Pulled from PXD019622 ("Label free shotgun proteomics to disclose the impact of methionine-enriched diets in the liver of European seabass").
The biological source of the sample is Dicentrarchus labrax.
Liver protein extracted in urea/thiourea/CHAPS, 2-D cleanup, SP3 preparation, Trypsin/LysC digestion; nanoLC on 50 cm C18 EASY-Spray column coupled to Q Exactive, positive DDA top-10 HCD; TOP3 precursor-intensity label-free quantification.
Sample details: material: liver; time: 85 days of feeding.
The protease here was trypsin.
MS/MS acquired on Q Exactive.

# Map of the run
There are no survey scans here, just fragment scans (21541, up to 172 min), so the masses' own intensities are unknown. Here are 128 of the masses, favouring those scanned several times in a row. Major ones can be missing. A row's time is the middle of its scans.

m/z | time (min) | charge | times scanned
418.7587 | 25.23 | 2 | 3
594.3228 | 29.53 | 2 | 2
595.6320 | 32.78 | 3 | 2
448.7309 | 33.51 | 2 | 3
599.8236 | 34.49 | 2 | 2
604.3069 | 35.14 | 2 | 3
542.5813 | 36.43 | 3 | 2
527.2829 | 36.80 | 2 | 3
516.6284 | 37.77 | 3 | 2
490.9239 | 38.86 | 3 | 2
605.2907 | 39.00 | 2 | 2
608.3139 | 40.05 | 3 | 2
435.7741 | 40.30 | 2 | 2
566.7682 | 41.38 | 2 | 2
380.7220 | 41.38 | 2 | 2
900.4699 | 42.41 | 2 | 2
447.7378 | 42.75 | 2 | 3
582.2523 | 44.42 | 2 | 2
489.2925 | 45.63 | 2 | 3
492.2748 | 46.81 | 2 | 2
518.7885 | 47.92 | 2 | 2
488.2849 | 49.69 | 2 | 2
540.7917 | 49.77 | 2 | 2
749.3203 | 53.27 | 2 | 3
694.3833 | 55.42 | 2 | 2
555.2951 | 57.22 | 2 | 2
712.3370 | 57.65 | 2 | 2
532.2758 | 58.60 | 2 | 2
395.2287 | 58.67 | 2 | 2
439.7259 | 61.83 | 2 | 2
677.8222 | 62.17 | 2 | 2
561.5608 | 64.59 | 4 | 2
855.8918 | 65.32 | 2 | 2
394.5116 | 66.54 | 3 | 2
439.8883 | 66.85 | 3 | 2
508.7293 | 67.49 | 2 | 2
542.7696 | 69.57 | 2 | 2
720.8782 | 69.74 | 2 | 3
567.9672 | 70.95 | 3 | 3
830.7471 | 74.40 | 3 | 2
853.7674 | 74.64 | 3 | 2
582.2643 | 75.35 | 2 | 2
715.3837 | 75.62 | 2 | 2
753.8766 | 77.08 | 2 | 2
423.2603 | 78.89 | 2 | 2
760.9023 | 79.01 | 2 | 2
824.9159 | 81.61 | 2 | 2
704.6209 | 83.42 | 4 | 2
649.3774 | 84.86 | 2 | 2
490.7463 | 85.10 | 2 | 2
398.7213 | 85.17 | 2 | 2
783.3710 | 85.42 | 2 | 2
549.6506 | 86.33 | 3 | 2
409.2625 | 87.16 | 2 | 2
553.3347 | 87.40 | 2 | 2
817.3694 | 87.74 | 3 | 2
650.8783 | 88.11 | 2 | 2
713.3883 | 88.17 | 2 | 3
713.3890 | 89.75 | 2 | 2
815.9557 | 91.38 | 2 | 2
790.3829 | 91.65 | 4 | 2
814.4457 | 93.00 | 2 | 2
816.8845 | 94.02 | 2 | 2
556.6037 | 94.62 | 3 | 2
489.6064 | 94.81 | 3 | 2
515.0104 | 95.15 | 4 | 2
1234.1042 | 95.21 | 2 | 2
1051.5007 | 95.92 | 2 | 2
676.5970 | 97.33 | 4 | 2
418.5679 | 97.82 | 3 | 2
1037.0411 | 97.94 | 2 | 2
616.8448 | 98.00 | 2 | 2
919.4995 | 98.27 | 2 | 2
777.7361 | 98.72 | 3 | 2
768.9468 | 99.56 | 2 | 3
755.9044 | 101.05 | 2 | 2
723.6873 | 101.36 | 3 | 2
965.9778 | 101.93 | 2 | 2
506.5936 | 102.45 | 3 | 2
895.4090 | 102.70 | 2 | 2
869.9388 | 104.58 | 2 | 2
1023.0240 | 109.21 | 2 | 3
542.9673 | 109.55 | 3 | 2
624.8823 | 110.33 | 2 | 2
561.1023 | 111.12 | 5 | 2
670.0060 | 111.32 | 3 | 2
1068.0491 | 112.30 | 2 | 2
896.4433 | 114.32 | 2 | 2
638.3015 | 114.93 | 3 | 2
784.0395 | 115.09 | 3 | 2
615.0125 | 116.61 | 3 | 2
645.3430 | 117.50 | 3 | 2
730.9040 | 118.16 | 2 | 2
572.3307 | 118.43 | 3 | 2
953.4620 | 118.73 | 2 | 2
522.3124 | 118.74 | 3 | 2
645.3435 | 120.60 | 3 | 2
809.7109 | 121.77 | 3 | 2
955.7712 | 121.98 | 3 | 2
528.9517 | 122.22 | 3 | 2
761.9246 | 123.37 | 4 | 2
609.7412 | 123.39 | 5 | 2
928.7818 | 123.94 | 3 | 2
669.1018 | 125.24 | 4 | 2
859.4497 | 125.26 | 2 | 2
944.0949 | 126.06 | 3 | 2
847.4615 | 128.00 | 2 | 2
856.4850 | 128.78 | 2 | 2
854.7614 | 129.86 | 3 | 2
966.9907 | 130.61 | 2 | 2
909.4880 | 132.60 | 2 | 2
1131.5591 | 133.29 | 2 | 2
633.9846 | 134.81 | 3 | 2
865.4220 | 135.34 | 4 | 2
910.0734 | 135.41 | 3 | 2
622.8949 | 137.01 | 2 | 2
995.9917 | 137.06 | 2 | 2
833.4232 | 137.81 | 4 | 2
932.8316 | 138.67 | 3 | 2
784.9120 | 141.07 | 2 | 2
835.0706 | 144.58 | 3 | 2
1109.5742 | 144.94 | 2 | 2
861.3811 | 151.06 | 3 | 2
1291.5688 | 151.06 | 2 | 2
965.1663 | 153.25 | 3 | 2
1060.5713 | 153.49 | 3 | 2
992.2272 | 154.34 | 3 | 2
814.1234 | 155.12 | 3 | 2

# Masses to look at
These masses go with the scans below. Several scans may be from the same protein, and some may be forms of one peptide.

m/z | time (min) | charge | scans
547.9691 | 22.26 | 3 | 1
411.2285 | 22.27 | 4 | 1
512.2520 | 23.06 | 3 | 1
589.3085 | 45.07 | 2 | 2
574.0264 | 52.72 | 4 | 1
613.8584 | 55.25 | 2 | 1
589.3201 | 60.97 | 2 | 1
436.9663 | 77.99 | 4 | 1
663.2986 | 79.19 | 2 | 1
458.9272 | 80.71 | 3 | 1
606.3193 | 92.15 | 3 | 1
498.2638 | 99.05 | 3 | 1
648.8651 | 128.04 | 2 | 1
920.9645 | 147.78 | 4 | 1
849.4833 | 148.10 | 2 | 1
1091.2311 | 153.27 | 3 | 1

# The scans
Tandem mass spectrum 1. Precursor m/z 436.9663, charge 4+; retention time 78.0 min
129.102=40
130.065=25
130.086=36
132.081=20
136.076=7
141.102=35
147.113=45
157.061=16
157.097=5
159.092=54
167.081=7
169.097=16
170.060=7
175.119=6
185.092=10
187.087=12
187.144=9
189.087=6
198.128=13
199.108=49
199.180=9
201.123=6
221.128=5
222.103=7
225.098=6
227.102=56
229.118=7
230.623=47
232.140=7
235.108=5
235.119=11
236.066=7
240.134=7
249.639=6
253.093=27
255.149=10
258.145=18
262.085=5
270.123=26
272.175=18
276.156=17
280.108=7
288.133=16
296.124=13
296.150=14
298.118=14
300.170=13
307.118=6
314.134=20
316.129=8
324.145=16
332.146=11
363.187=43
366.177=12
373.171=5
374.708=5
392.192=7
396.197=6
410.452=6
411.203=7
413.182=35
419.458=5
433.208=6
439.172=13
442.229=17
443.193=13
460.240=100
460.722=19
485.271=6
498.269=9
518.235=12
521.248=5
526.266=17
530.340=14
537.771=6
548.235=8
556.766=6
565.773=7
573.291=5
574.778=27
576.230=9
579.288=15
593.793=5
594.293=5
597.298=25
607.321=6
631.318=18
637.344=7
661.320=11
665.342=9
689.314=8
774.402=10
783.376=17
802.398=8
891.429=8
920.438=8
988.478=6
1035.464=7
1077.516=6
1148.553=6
Labelled peaks: 147.11 (y1+ +K) | 276.16 (y2+ +E) | 363.19 (y3+ +S) | 460.24 (y4+ +P) | 230.62 (y4++) | 783.38 (y6+ +WH) | 392.19 (y6++) | 920.44 (y7+ +H) | 460.72 (y7++) | 1035.46 (y8+ +D) | 518.24 (y8++) | 631.32 (y10++ +LL) | 169.10 (b2+ +AP) | 597.30 (b5+ +EWL) | 1148.55 (b9+) | 574.78 (b9++) | 129.10 (y1-H2O+) | 130.09 (y1-NH3+) | 258.15 (y2-H2O+) | 442.23 (y4-H2O+) | 579.29 (b5-H2O+) | 565.77 (b9-H2O++) | 141.10 (a2+) | 157.10 (PS-CO internal) | 167.08 (PS-H2O internal) | 185.09 (PS internal) | 199.11 (PE-CO internal) | 201.12 (LD-CO internal) | 225.10 (DH-CO internal) | 227.10 (PE internal) | 229.12 (LD internal) | 235.12 (HP internal) | 253.09 (DH internal) | 272.18 (WL-CO internal) | 288.13 (EW-CO internal) | 296.12 (PSE-H2O internal) | 296.15 (HW-CO internal) | 298.12 (EW-H2O internal) | 300.17 (WL internal) | 314.13 (PSE internal) | 316.13 (EW internal) | 324.15 (HW internal) | 366.18 (LDH internal) | 413.18 (PEW internal) | 439.17 (DHW internal) | 526.27 (PEWL internal) | 576.23 (DHWH internal) | 159.09 (immonium W)
Top candidate: APEWLLDHWHPSEK [99%]

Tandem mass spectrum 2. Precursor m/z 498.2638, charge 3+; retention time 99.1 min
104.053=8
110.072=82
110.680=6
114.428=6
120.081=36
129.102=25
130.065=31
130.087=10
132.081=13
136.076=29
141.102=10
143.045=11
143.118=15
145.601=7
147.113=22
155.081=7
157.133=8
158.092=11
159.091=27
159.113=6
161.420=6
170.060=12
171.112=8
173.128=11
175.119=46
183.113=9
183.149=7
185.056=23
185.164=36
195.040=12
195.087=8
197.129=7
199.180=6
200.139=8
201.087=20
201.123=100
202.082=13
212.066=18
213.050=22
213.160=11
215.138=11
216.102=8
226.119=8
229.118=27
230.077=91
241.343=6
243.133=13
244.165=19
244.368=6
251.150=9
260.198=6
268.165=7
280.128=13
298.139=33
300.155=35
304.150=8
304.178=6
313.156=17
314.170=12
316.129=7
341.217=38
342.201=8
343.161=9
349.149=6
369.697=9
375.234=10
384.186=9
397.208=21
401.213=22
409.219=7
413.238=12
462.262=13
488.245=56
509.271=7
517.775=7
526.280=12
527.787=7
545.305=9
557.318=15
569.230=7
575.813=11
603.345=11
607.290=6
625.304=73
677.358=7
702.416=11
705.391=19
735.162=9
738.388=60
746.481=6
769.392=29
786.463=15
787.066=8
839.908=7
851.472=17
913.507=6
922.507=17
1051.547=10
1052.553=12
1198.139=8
Labelled peaks: 175.12 (y1+ +R) | 401.21 (y3+ +PE) | 488.25 (y4+ +S) | 625.30 (y5+ +H) | 313.16 (y5++) | 738.39 (y6+ +I) | 369.70 (y6++) | 851.47 (y7+ +I) | 922.51 (y8+ +A) | 1051.55 (y9+ +E) | 526.28 (y9++) | 575.81 (y10++ +V) | 230.08 (b2+ +DN) | 343.16 (b3+ +I) | 158.09 (y1-NH3+) | 384.19 (y3-NH3+) | 607.29 (y5-H2O+) | 304.15 (y5-H2O++) | 212.07 (b2-H2O+) | 213.05 (b2-NH3+) | 202.08 (a2+) | 300.16 (VEA internal) | 314.17 (EAI internal) | 342.20 (IVE internal) | 413.24 (IVEA internal) | 110.07 (immonium H) | 1052.55 (y9+ isotope)
Top candidate: DNIVEAIIHSPER [99%]

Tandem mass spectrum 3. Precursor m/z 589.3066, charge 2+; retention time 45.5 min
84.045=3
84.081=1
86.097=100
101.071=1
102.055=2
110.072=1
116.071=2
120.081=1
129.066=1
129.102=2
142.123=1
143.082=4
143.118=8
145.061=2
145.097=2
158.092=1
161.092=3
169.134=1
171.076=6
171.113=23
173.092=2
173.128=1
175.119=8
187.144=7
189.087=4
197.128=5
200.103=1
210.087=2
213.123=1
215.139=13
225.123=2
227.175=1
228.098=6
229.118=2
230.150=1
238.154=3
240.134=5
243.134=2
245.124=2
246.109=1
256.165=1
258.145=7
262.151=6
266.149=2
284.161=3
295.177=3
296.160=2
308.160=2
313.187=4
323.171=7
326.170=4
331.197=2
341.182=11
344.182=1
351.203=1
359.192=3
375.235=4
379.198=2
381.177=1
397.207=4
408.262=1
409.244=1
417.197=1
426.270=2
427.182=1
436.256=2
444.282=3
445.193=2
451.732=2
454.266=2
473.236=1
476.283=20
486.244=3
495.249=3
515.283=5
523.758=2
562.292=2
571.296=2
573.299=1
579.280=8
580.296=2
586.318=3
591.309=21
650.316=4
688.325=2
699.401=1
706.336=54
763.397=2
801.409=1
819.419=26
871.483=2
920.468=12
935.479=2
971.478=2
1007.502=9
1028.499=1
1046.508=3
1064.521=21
Labelled peaks: 175.12 (y1+ +R) | 262.15 (y2+ +S) | 375.24 (y3+ +I) | 476.28 (y4+ +T) | 591.31 (y5+ +D) | 296.16 (y5++) | 706.34 (y6+ +D) | 819.42 (y7+ +I) | 920.47 (y8+ +T) | 1007.50 (y9+ +S) | 1064.52 (y10+ +G) | 171.11 (b2+ +IG) | 258.15 (b3+ +S) | 359.19 (b4+ +T) | 158.09 (y1-NH3+) | 245.12 (y2-NH3+) | 573.30 (y5-H2O+) | 688.33 (y6-H2O+) | 801.41 (y7-H2O+) | 451.73 (y8-H2O++) | 495.25 (y9-H2O++) | 1046.51 (y10-H2O+) | 523.76 (y10-H2O++) | 240.13 (b3-H2O+) | 341.18 (b4-H2O+) | 454.27 (b5-H2O+) | 143.12 (a2+) | 230.15 (a3+) | 331.20 (a4+) | 580.30 (prec-H2O++) | 145.06 (GS internal) | 161.09 (ST-CO internal) | 171.08 (ST-H2O internal) | 187.14 (TI-CO internal) | 189.09 (ST internal) | 197.13 (TI-H2O internal) | 215.14 (TI internal) | 228.10 (GST-H2O internal) | 229.12 (ID internal) | 246.11 (GST internal) | 417.20 (STID internal) | 445.19 (TIDD internal) | 86.10 (immonium L/I)
Top candidate: IGSTIDDTISR [99%]

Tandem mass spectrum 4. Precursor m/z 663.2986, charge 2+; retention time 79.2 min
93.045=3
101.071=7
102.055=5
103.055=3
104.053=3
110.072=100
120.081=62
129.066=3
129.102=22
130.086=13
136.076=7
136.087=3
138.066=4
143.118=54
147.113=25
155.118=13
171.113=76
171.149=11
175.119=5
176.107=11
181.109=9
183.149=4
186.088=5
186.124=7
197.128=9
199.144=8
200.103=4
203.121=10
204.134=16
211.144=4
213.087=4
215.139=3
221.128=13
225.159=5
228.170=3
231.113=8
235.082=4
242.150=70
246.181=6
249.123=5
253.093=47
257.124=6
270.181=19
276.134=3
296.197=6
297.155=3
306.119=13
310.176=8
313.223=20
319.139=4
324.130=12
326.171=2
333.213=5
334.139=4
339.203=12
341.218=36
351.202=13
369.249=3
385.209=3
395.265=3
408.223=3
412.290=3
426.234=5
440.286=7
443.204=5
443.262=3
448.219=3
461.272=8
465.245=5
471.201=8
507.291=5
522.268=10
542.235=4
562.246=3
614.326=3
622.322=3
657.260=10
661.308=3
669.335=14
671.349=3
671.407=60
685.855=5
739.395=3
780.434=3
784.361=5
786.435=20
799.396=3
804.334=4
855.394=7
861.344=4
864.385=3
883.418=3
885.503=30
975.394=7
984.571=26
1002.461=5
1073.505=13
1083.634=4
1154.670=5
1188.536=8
Labelled peaks: 147.11 (y1+ +K) | 204.13 (y2+ +G) | 351.20 (y3+ +F) | 465.25 (y4+ +N) | 522.27 (y5+ +G) | 669.34 (y6+ +F) | 784.36 (y7+ +D) | 855.39 (y8+ +A) | 1002.46 (y9+ +F) | 1073.51 (y10+ +A) | 1188.54 (y11+ +D) | 253.09 (b2+ +HD) | 324.13 (b3+ +A) | 471.20 (b4+ +F) | 542.24 (b5+ +A) | 657.26 (b6+ +D) | 804.33 (b7+ +F) | 861.34 (b8+ +G) | 975.39 (b9+ +N) | 129.10 (y1-H2O+) | 130.09 (y1-NH3+) | 186.12 (y2-H2O+) | 448.22 (y4-NH3+) | 235.08 (b2-H2O+) | 306.12 (b3-H2O+) | 443.20 (a4+) | 319.14 (FGN internal) | 334.14 (DAF internal) | 110.07 (immonium H) | 120.08 (immonium F)
Top candidate: HDAFADFGNFGK [99%]

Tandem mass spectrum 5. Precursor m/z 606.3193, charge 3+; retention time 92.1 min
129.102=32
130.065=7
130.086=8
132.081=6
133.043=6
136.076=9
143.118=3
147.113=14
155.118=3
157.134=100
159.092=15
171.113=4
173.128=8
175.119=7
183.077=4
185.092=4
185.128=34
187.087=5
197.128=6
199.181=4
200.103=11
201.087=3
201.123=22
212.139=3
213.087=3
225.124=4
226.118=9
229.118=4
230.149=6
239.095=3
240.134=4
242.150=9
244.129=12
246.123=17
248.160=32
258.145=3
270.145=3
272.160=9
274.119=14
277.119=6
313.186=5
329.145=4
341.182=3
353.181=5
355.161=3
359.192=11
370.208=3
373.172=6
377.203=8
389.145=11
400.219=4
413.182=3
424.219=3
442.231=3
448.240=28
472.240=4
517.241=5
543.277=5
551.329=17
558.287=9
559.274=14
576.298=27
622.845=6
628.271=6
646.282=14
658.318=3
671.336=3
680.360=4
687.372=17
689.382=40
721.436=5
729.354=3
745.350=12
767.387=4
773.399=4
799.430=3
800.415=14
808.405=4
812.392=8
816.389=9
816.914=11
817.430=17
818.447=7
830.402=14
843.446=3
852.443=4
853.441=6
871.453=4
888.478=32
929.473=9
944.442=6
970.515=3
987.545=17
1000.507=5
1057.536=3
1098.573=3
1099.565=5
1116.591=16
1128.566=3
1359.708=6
Labelled peaks: 147.11 (y1+ +K) | 248.16 (y2+ +T) | 377.20 (y3+ +E) | 448.24 (y4+ +A) | 576.30 (y5+ +Q) | 689.38 (y6+ +L) | 888.48 (y8+ +AQ) | 987.55 (y9+ +V) | 1116.59 (y10+ +E) | 622.85 (y11++ +K) | 1359.71 (y12+ +D) | 680.36 (y12++) | 773.40 (y13++ +W) | 816.91 (y14++ +S) | 185.13 (b2+ +AL) | 272.16 (b3+ +S) | 830.40 (b7+) | 929.47 (b8+ +V) | 1000.51 (b9+ +A) | 1128.57 (b10+ +Q) | 129.10 (y1-H2O+) | 130.09 (y1-NH3+) | 230.15 (y2-H2O+) | 359.19 (y3-H2O+) | 558.29 (y5-H2O+) | 559.27 (y5-NH3+) | 799.43 (y7-H2O+) | 800.42 (y7-NH3+) | 400.22 (y7-H2O++) | 871.45 (y8-NH3+) | 970.52 (y9-NH3+) | 1098.57 (y10-H2O+) | 1099.57 (y10-NH3+) | 808.41 (y14-NH3++) | 812.39 (b7-H2O+) | 157.13 (a2+) | 143.12 (VA-CO internal) | 171.11 (VA internal) | 173.13 (LS-CO internal) | 183.08 (AE-H2O internal) | 200.10 (AQ internal) | 201.09 (AE internal) | 201.12 (LS internal) | 229.12 (EV internal) | 240.13 (KE-H2O internal) | 242.15 (QL internal) | 244.13 (DK internal) | 246.12 (SW-CO internal) | 258.15 (KE internal) | 274.12 (SW internal) | 313.19 (AQL internal) | 329.15 (QAE internal) | 355.16 (DKE-H2O internal) | 370.21 (QLQ internal) | 373.17 (DKE internal) | 389.15 (SWD internal) | 442.23 (LQAE internal) | 472.24 (DKEV internal) | 517.24 (SWDK internal) | 159.09 (immonium W)
Top candidate: ALSWDKEVAQLQAETK [99%]

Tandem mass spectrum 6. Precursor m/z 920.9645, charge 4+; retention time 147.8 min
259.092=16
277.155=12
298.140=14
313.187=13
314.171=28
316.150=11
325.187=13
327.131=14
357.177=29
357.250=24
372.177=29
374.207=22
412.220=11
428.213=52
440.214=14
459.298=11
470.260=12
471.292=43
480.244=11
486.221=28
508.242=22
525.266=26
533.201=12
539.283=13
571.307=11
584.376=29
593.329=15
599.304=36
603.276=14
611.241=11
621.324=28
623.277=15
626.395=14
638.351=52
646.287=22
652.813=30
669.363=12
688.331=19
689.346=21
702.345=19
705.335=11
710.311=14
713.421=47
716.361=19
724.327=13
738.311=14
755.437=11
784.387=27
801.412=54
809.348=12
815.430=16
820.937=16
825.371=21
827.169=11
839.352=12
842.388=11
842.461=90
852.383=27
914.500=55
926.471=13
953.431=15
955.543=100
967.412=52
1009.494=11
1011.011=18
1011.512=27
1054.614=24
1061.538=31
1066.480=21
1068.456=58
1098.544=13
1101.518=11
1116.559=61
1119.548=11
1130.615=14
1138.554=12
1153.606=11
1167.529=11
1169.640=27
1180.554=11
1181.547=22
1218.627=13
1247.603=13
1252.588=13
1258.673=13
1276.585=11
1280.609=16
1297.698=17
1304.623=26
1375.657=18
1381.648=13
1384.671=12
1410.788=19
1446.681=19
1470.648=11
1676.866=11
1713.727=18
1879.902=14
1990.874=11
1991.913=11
Labelled peaks: 357.25 (y3+ +IPK) | 471.29 (y4+ +N) | 584.38 (y5+ +I) | 713.42 (y6+ +E) | 842.46 (y7+ +E) | 955.54 (y8+ +L) | 1054.61 (y9+ +V) | 1169.64 (y10+ +D) | 1297.70 (y11+ +Q) | 1410.79 (y12+ +L) | 1011.01 (y18++) | 1061.54 (y19++ +T) | 1153.61 (y21++ +AL) | 314.17 (b3+ +VVD) | 428.21 (b4+ +N) | 525.27 (b5+ +P) | 638.35 (b6+ +I) | 801.41 (b7+ +Y) | 914.50 (b8+ +L) | 1116.56 (b10+ +SD) | 1247.60 (b11+ +M) | 1304.62 (b12+ +G) | 1375.66 (b13+ +A) | 1446.68 (b14+ +A) | 508.24 (b5-NH3+) | 621.32 (b6-NH3+) | 784.39 (b7-NH3+) | 1098.54 (b10-H2O+) | 259.09 (EE internal) | 277.16 (IY internal) | 298.14 (LSD-H2O internal) | 313.19 (GAAL internal) | 316.15 (LSD internal) | 325.19 (NPI internal) | 327.13 (DNP internal) | 357.18 (LQD internal) | 372.18 (LEE internal) | 374.21 (PIY internal) | 440.21 (DNPI internal) | 470.26 (EINI internal) | 486.22 (ELQD internal) | 689.35 (PIYLSD internal) | 1011.51 (y18++ isotope)
Top candidate: VVDNPIYLSDMGAALTGAESHELQDVLEEINIPK [99%]

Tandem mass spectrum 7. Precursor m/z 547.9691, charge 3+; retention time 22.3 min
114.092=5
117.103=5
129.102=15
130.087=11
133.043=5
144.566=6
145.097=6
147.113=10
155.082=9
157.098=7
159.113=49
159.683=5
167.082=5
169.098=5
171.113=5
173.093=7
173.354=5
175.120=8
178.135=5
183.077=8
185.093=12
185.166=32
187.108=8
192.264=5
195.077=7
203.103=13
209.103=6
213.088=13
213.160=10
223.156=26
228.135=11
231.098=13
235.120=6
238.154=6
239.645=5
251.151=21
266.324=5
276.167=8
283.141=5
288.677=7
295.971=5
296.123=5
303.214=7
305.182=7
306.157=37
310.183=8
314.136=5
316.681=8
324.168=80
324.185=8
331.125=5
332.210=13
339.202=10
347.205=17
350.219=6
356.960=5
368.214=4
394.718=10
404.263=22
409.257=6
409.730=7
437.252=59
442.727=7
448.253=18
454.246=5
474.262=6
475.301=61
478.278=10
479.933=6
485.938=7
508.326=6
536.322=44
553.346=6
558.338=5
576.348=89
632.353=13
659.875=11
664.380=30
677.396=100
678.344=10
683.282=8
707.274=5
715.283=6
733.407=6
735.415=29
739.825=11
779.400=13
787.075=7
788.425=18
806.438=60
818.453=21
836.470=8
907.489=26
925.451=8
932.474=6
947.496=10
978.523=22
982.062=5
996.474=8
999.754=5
Labelled peaks: 147.11 (y1+ +K) | 303.21 (y2+ +R) | 404.26 (y3+ +T) | 475.30 (y4+ +A) | 238.15 (y4++) | 576.35 (y5+ +T) | 288.68 (y5++) | 677.40 (y6+ +T) | 339.20 (y6++) | 806.44 (y7+ +E) | 907.49 (y8+ +T) | 454.25 (y8++) | 978.52 (y9+ +A) | 659.88 (y12++ +IVQ) | 485.94 (y13+++ +H) | 187.11 (b2+ +SV) | 324.17 (b3+ +H) | 437.25 (b4+ +I) | 536.32 (b5+ +V) | 664.38 (b6+ +Q) | 735.42 (b7+ +A) | 368.21 (b7++) | 836.47 (b8+ +T) | 129.10 (y1-H2O+) | 130.09 (y1-NH3+) | 558.34 (y5-H2O+) | 788.43 (y7-H2O+) | 394.72 (y7-H2O++) | 169.10 (b2-H2O+) | 306.16 (b3-H2O+) | 818.45 (b8-H2O+) | 409.73 (b8-H2O++) | 947.50 (b9-H2O+) | 159.11 (a2+) | 409.26 (a4+) | 508.33 (a5+) | 145.10 (AT-CO internal) | 155.08 (AT-H2O internal) | 173.09 (AT internal) | 185.09 (TT-H2O internal) | 185.17 (IV-CO internal) | 203.10 (TT internal) | 213.09 (TE-H2O internal) | 213.16 (IV internal) | 223.16 (HI-CO internal) | 228.14 (VQ internal) | 231.10 (TE internal) | 251.15 (HI internal) | 350.22 (VHI internal) | 478.28 (HIVQ internal)
Top candidate: SVHIVQATETTATRK [99%]

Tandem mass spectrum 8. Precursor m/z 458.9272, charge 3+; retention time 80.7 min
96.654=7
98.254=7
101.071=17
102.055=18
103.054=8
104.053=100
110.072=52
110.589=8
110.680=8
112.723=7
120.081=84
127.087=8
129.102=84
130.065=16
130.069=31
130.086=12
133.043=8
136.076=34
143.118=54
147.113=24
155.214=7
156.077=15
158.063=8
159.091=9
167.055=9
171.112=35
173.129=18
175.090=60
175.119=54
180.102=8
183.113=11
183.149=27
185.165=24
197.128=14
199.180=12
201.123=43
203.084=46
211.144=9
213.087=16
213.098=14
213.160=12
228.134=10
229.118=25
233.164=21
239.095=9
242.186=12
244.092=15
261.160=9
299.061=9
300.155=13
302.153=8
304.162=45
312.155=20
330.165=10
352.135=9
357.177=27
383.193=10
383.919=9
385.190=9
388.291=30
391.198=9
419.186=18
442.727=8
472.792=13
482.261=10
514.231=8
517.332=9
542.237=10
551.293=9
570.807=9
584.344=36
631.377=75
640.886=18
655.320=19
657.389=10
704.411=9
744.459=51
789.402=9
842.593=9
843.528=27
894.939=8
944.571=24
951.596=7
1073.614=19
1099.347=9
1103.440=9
Labelled peaks: none
Top candidate: no confident match

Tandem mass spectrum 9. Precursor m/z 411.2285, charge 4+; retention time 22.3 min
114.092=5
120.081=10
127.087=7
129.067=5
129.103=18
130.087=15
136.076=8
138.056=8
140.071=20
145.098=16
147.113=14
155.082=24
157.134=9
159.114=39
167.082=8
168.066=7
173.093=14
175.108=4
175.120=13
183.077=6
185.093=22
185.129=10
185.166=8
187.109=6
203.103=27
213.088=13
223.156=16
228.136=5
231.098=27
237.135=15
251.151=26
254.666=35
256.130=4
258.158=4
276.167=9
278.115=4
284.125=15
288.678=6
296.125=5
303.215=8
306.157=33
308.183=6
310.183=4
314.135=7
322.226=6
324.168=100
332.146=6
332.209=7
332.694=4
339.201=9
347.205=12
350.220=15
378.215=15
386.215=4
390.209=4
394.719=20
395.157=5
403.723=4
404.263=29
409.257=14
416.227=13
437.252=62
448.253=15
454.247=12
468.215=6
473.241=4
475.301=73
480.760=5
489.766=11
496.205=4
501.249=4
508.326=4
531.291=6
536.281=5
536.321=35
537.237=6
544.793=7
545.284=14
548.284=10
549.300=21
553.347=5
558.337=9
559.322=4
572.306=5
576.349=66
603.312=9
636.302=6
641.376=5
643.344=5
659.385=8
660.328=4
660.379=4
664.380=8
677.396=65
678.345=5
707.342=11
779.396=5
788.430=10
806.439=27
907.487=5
The same neutral mass as scan 7, in a different charge state and at about the same time. Shared peaks include that scan's y4+, y5+, y5++, y6+, y6++, y7+, y8+ and y8++.
Labelled peaks: 147.11 (y1+ +K) | 303.22 (y2+ +R) | 404.26 (y3+ +T) | 475.30 (y4+ +A) | 576.35 (y5+ +T) | 288.68 (y5++) | 677.40 (y6+ +T) | 339.20 (y6++) | 806.44 (y7+ +E) | 403.72 (y7++) | 907.49 (y8+ +T) | 454.25 (y8++) | 489.77 (y9++ +A) | 187.11 (b2+ +SV) | 324.17 (b3+ +H) | 437.25 (b4+ +I) | 536.32 (b5+ +V) | 664.38 (b6+ +Q) | 332.69 (b6++) | 129.10 (y1-H2O+) | 130.09 (y1-NH3+) | 558.34 (y5-H2O+) | 559.32 (y5-NH3+) | 659.39 (y6-H2O+) | 788.43 (y7-H2O+) | 394.72 (y7-H2O++) | 480.76 (y9-H2O++) | 544.79 (y10-H2O++) | 545.28 (y10-NH3++) | 306.16 (b3-H2O+) | 159.11 (a2+) | 409.26 (a4+) | 508.33 (a5+) | 145.10 (AT-CO internal) | 155.08 (AT-H2O internal) | 173.09 (AT internal) | 175.11 (TT-CO internal) | 185.09 (TT-H2O internal) | 203.10 (TT internal) | 213.09 (TE-H2O internal) | 223.16 (HI-CO internal) | 228.14 (VQ internal) | 231.10 (TE internal) | 237.14 (VH internal) | 251.15 (HI internal) | 258.16 (TR internal) | 314.14 (TET-H2O internal) | 332.15 (TET internal) | 350.22 (VHI internal)
Top candidate: SVHIVQATETTATRK [99%]

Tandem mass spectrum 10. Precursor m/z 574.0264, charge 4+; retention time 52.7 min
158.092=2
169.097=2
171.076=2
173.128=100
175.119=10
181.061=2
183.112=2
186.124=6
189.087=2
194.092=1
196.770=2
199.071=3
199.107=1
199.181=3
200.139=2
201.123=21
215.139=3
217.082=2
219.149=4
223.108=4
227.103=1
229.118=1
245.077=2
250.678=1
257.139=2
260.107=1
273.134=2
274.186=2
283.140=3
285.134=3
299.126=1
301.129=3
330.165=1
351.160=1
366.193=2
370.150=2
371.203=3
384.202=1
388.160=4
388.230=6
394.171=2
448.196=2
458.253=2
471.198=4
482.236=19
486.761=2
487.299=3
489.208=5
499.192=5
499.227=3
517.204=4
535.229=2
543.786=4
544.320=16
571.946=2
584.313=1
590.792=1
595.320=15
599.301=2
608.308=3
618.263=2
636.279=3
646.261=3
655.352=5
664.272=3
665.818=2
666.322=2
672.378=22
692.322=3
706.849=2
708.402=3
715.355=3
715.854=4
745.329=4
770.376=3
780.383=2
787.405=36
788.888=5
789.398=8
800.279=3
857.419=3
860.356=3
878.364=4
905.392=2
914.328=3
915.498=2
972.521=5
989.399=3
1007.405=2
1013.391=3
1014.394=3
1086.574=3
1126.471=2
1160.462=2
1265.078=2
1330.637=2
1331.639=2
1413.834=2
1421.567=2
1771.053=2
Labelled peaks: 175.12 (y1+ +R) | 274.19 (y2+ +V) | 388.23 (y3+ +N) | 487.30 (y4+ +V) | 544.32 (y5+ +G) | 672.38 (y6+ +Q) | 787.41 (y7+ +D) | 915.50 (y8+ +K) | 458.25 (y8++) | 972.52 (y9+ +G) | 486.76 (y9++) | 1086.57 (y10+ +N) | 543.79 (y10++) | 608.31 (y11++ +E) | 1330.64 (y12+ +D) | 665.82 (y12++) | 715.36 (y13++ +V) | 788.89 (y14++ +F) | 857.42 (y15++ +H) | 571.95 (y15+++) | 201.12 (b2+ +SL) | 330.17 (b3+ +E) | 482.24 (b8++) | 158.09 (y1-NH3+) | 371.20 (y3-NH3+) | 655.35 (y6-NH3+) | 770.38 (y7-NH3+) | 599.30 (y11-H2O++) | 706.85 (y13-NH3++) | 780.38 (y14-NH3++) | 183.11 (b2-H2O+) | 745.33 (b13-NH3++) | 173.13 (a2+) | 186.12 (GK internal) | 189.09 (ES-CO internal) | 199.07 (ES-H2O internal) | 217.08 (ES internal) | 245.08 (DE internal) | 257.14 (HF-CO internal) | 273.13 (YH-CO internal) | 285.13 (HF internal) | 301.13 (YH internal) | 370.15 (SYH-H2O internal) | 384.20 (HFV internal) | 388.16 (SYH internal) | 448.20 (YHF internal) | 499.23 (HFVD internal) | 517.20 (ESYH internal) | 535.23 (SYHF internal) | 666.32 (y12++ isotope) | 715.85 (y13++ isotope) | 1331.64 (y12+ isotope)
Top candidate: SLESYHFVDENGKDQGVNVR [99%]

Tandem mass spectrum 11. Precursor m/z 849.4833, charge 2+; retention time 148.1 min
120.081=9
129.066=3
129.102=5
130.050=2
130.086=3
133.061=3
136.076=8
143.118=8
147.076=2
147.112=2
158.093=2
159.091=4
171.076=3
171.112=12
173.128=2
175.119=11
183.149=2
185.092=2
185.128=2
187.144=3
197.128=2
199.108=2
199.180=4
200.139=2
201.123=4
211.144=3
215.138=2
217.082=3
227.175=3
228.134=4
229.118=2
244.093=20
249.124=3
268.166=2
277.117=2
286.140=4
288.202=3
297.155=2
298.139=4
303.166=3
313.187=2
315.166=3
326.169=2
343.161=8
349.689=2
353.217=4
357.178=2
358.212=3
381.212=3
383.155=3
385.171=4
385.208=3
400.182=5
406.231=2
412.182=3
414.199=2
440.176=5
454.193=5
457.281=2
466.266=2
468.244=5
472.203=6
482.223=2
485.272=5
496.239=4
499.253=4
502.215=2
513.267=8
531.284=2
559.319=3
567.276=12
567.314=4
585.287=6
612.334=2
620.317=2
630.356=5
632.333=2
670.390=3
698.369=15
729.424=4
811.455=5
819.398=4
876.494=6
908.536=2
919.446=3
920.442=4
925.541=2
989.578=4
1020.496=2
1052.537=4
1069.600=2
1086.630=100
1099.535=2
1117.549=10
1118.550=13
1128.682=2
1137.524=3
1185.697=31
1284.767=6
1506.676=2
Labelled peaks: 175.12 (y1+ +R) | 559.32 (y5+) | 630.36 (y6+ +A) | 729.42 (y7+ +V) | 876.49 (y8+ +F) | 989.58 (y9+ +L) | 1086.63 (y10+ +P) | 1185.70 (y11+ +V) | 1284.77 (y12+ +V) | 171.11 (b2+ +GI) | 286.14 (b3+ +D) | 414.20 (b4+ +Q) | 513.27 (b5+ +V) | 612.33 (b6+ +V) | 158.09 (y1-NH3+) | 1069.60 (y10-NH3+) | 496.24 (b5-NH3+) | 143.12 (a2+) | 485.27 (a5+) | 183.15 (PL-CO internal) | 185.13 (AL internal) | 197.13 (VP internal) | 200.14 (QV-CO internal) | 201.12 (ID-CO internal) | 211.14 (PL internal) | 228.13 (QV internal) | 229.12 (ID internal) | 244.09 (DQ internal) | 313.19 (VAAA internal) | 343.16 (DQV internal) | 357.18 (IDQ internal) | 358.21 (PLF internal) | 385.21 (AALE internal) | 457.28 (VPLF internal) | 120.08 (immonium F)
Top candidate: GIDQVVPLFVAAALER [99%]

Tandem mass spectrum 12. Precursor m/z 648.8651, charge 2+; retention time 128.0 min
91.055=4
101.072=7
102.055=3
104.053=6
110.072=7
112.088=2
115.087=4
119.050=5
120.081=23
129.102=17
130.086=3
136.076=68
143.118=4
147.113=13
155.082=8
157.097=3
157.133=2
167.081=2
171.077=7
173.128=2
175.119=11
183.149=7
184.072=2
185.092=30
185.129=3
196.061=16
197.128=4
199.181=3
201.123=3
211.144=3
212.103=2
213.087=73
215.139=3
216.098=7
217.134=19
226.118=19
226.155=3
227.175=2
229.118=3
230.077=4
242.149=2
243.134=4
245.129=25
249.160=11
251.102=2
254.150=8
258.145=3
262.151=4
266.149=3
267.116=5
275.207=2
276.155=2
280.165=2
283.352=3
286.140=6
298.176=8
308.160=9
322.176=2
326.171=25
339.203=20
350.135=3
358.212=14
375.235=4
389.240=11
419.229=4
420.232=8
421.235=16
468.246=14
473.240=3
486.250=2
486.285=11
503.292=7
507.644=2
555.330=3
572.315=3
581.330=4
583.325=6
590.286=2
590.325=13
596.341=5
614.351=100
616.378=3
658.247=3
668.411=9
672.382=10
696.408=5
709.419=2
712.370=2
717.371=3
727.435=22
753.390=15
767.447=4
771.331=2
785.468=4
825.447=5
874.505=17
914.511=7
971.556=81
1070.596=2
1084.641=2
Labelled peaks: 147.11 (y1+ +K) | 276.16 (y2+ +E) | 389.24 (y3+ +L) | 614.35 (y5+ +PQ) | 727.44 (y6+ +L) | 874.51 (y7+ +F) | 971.56 (y8+ +P) | 486.29 (y8++) | 1084.64 (y9+ +I) | 213.09 (b2+ +DP) | 326.17 (b3+ +I) | 129.10 (y1-H2O+) | 130.09 (y1-NH3+) | 258.15 (y2-H2O+) | 596.34 (y5-H2O+) | 709.42 (y6-H2O+) | 308.16 (b3-H2O+) | 185.09 (a2+) | 298.18 (a3+) | 183.15 (PI-CO internal) | 211.14 (PI internal) | 215.14 (LE-CO internal) | 217.13 (PF-CO internal) | 226.12 (PQ internal) | 242.15 (QL internal) | 243.13 (LE internal) | 245.13 (PF internal) | 339.20 (LPQ internal) | 358.21 (IPF internal) | 468.25 (PQLE internal) | 583.33 (PFLPQ internal) | 696.41 (PFLPQL internal) | 101.07 (immonium Q) | 102.06 (immonium E) | 120.08 (immonium F)
Top candidate: DPIPFLPQLEK [99%]

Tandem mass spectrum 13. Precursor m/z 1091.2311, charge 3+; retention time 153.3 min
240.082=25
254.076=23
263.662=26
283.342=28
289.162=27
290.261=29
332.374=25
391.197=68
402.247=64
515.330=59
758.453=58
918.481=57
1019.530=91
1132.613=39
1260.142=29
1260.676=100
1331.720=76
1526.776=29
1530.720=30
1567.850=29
Labelled peaks: 289.16 (y2+ +NR) | 402.25 (y3+ +L) | 515.33 (y4+ +I) | 758.45 (y7+ +GSV) | 918.48 (y8+ +C[Carbamidomethyl]) | 1019.53 (y9+ +T) | 1132.61 (y10+ +L) | 1260.68 (y12+ +GA) | 1331.72 (y13+ +A) | 391.20 (b3+ +NLY)
Top candidate: NLYLTGQDVFLC[Carbamidomethyl]GFAGALAGALTC[Carbamidomethyl]GSVILNR [90%]

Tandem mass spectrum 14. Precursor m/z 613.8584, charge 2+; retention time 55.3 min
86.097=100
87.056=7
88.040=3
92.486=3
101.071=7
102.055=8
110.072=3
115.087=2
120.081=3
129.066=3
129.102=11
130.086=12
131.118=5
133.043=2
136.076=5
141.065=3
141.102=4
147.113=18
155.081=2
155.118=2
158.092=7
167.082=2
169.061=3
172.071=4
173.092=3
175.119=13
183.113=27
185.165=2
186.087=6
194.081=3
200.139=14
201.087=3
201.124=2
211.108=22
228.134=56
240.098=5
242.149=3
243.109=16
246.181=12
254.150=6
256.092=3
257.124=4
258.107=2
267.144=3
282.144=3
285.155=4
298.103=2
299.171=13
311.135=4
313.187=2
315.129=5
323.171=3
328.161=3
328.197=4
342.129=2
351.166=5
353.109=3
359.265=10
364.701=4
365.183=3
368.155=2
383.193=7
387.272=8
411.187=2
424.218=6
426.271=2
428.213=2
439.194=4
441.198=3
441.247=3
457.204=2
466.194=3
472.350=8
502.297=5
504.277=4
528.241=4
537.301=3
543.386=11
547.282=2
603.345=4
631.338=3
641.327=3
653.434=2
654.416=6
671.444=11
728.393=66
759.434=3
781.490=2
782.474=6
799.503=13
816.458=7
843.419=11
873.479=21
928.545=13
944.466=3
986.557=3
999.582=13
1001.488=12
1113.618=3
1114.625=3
Labelled peaks: 147.11 (y1+ +K) | 246.18 (y2+ +V) | 359.27 (y3+ +L) | 472.35 (y4+ +L) | 543.39 (y5+ +A) | 671.44 (y6+ +Q) | 799.50 (y7+ +Q) | 928.55 (y8+ +E) | 999.58 (y9+ +A) | 1113.62 (y10+ +N) | 228.13 (b2+ +LN) | 299.17 (b3+ +A) | 428.21 (b4+ +E) | 129.10 (y1-H2O+) | 130.09 (y1-NH3+) | 654.42 (y6-NH3+) | 782.47 (y7-NH3+) | 211.11 (b2-NH3+) | 282.14 (b3-NH3+) | 411.19 (b4-NH3+) | 200.14 (a2+) | 158.09 (NA-CO internal) | 173.09 (AE-CO internal) | 186.09 (NA internal) | 201.09 (AE internal) | 240.10 (EQ-H2O internal) | 257.12 (QQ internal) | 258.11 (EQ internal) | 313.19 (QAL internal) | 315.13 (NAE internal) | 328.16 (QQA internal) | 426.27 (QALL internal) | 441.25 (QQAL internal) | 457.20 (AEQQ internal) | 86.10 (immonium L/I) | 87.06 (immonium N) | 101.07 (immonium Q) | 102.06 (immonium E) | 1114.63 (y10+ isotope)
Top candidate: LNAEQQALLVK [99%]
Looks chimeric with: LNGTDPEDVIR (2+, m/z 614.81): 175.12 (y1+) | 285.16 (b3+) | 387.27 (y3+) | 502.30 (y4+) | 631.34 (y5+) | 728.39 (y6+) | 843.42 (y7+) | 944.47 (y8+) | 1001.49 (y9+)

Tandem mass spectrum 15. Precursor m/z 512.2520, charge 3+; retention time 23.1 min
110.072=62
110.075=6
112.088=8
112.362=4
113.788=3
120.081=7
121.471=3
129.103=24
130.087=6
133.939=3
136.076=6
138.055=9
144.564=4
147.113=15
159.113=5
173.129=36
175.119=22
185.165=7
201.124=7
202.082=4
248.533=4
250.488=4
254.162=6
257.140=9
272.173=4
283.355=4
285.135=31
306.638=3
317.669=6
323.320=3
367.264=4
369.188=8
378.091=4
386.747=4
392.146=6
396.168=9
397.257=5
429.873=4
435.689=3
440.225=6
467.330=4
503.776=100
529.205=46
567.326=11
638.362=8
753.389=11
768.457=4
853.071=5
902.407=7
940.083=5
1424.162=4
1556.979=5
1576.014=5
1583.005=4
Labelled peaks: 175.12 (y1+ +R) | 567.33 (y5+) | 638.36 (y6+ +A) | 753.39 (y7+ +D) | 503.78 (y9++ +PR) | 285.14 (b2+ +HF) | 529.21 (b4+ +ED) | 396.17 (b3-H2O+) | 257.14 (a2+) | 254.16 (PR internal) | 369.19 (DPR internal) | 392.15 (FED internal) | 440.23 (PRDA internal) | 110.07 (immonium H) | 112.09 (immonium R-NH3) | 120.08 (immonium F)
Top candidate: HFEDPRDAPPPTR [98%]

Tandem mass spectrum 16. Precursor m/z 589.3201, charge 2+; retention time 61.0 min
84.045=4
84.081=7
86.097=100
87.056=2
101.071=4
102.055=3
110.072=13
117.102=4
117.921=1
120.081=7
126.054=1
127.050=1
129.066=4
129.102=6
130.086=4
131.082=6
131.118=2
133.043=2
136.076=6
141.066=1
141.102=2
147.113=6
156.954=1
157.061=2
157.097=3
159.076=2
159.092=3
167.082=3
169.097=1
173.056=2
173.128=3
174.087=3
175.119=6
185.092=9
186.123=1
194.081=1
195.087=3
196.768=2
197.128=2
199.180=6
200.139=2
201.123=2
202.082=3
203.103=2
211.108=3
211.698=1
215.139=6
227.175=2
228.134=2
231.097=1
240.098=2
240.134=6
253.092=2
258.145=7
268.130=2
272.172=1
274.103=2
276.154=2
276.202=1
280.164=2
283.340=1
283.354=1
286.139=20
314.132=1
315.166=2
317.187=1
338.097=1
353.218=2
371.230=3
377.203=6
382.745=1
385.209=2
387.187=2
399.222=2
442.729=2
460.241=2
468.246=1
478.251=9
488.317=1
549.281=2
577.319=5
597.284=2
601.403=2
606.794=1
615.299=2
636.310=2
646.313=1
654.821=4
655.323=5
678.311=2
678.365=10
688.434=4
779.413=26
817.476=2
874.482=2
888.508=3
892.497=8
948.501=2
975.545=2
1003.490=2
Labelled peaks: 147.11 (y1+ +K) | 276.15 (y2+ +E) | 377.20 (y3+ +T) | 478.25 (y4+ +T) | 577.32 (y5+ +V) | 678.37 (y6+ +T) | 779.41 (y7+ +T) | 892.50 (y8+ +I) | 173.06 (b2+ +GD) | 286.14 (b3+ +I) | 399.22 (b4+ +I) | 129.10 (y1-H2O+) | 130.09 (y1-NH3+) | 460.24 (y4-H2O+) | 874.48 (y8-H2O+) | 268.13 (b3-H2O+) | 258.15 (a3+) | 371.23 (a4+) | 173.13 (TV-CO internal) | 185.09 (TT-H2O internal) | 197.13 (IT-H2O internal) | 199.18 (II-CO internal) | 201.12 (TV internal) | 203.10 (TT internal) | 215.14 (IT internal) | 227.18 (II internal) | 231.10 (TE internal) | 84.05 (immonium E-H2O) | 84.08 (immonium K-NH3) | 86.10 (immonium L/I) | 102.06 (immonium E)
Top candidate: GDIITTVTTEK [99%]

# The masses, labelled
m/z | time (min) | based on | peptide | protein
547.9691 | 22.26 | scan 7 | SVHIVQATETTATRK | clint1a
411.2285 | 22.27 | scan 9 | SVHIVQATETTATRK | clint1a
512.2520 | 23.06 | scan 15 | HFEDPRDAPPPTR | U1 small nuclear ribonucleoprotein 70 kDa (A0A8C4DZ78)
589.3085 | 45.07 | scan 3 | IGSTIDDTISR | clint1a
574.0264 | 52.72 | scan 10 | SLESYHFVDENGKDQGVNVR | clint1a
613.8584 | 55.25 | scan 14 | LNAEQQALLVK | B box-type domain-containing protein (A0A8P4G6T4)
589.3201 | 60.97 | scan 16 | GDIITTVTTEK | epb41l3b
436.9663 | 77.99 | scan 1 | APEWLLDHWHPSEK | ndufb9
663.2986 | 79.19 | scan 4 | HDAFADFGNFGK | clint1a
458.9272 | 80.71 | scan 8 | unassigned | -
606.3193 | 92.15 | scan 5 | ALSWDKEVAQLQAETK | ndufb9
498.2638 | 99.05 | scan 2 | DNIVEAIIHSPER | ipo7
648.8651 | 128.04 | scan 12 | DPIPFLPQLEK | U1 small nuclear ribonucleoprotein 70 kDa (A0A8C4DZ78)
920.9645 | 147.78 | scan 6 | VVDNPIYLSDMGAALTGAESHELQDVLEEINIPK | LONP1
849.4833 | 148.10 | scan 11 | GIDQVVPLFVAAALER | ipo7
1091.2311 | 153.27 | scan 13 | NLYLTGQDVFLC[Carbamidomethyl]GFAGALAGALTC[Carbamidomethyl]GSVILNR | retsat.2

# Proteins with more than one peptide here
- Scans 1 and 5: 2 peptides of NADH dehydrogenase [ubiquinone] 1 beta subcomplex subunit 9 (ndufb9, A0A8C4NWD4). These scans cover residues 95-108 and 126-141 of its 174 residues.
- Scans 2 and 11: 2 peptides of Importin 7 (ipo7, A0A8C4EP22). These scans cover residues 93-105 and 753-768 of its 1051 residues.
- Scans 3, 4, 7, 9 and 10: 4 peptides of Clathrin interactor 1a (clint1a, A0A8C4DP94). These scans cover residues 179-198, 279-289, 333-347 and 686-697 of its 697 residues.
- Scans 12 and 15: 2 peptides of U1 small nuclear ribonucleoprotein 70 kDa (A0A8C4DZ78). These scans cover residues 17-27 and 47-59 of its 460 residues.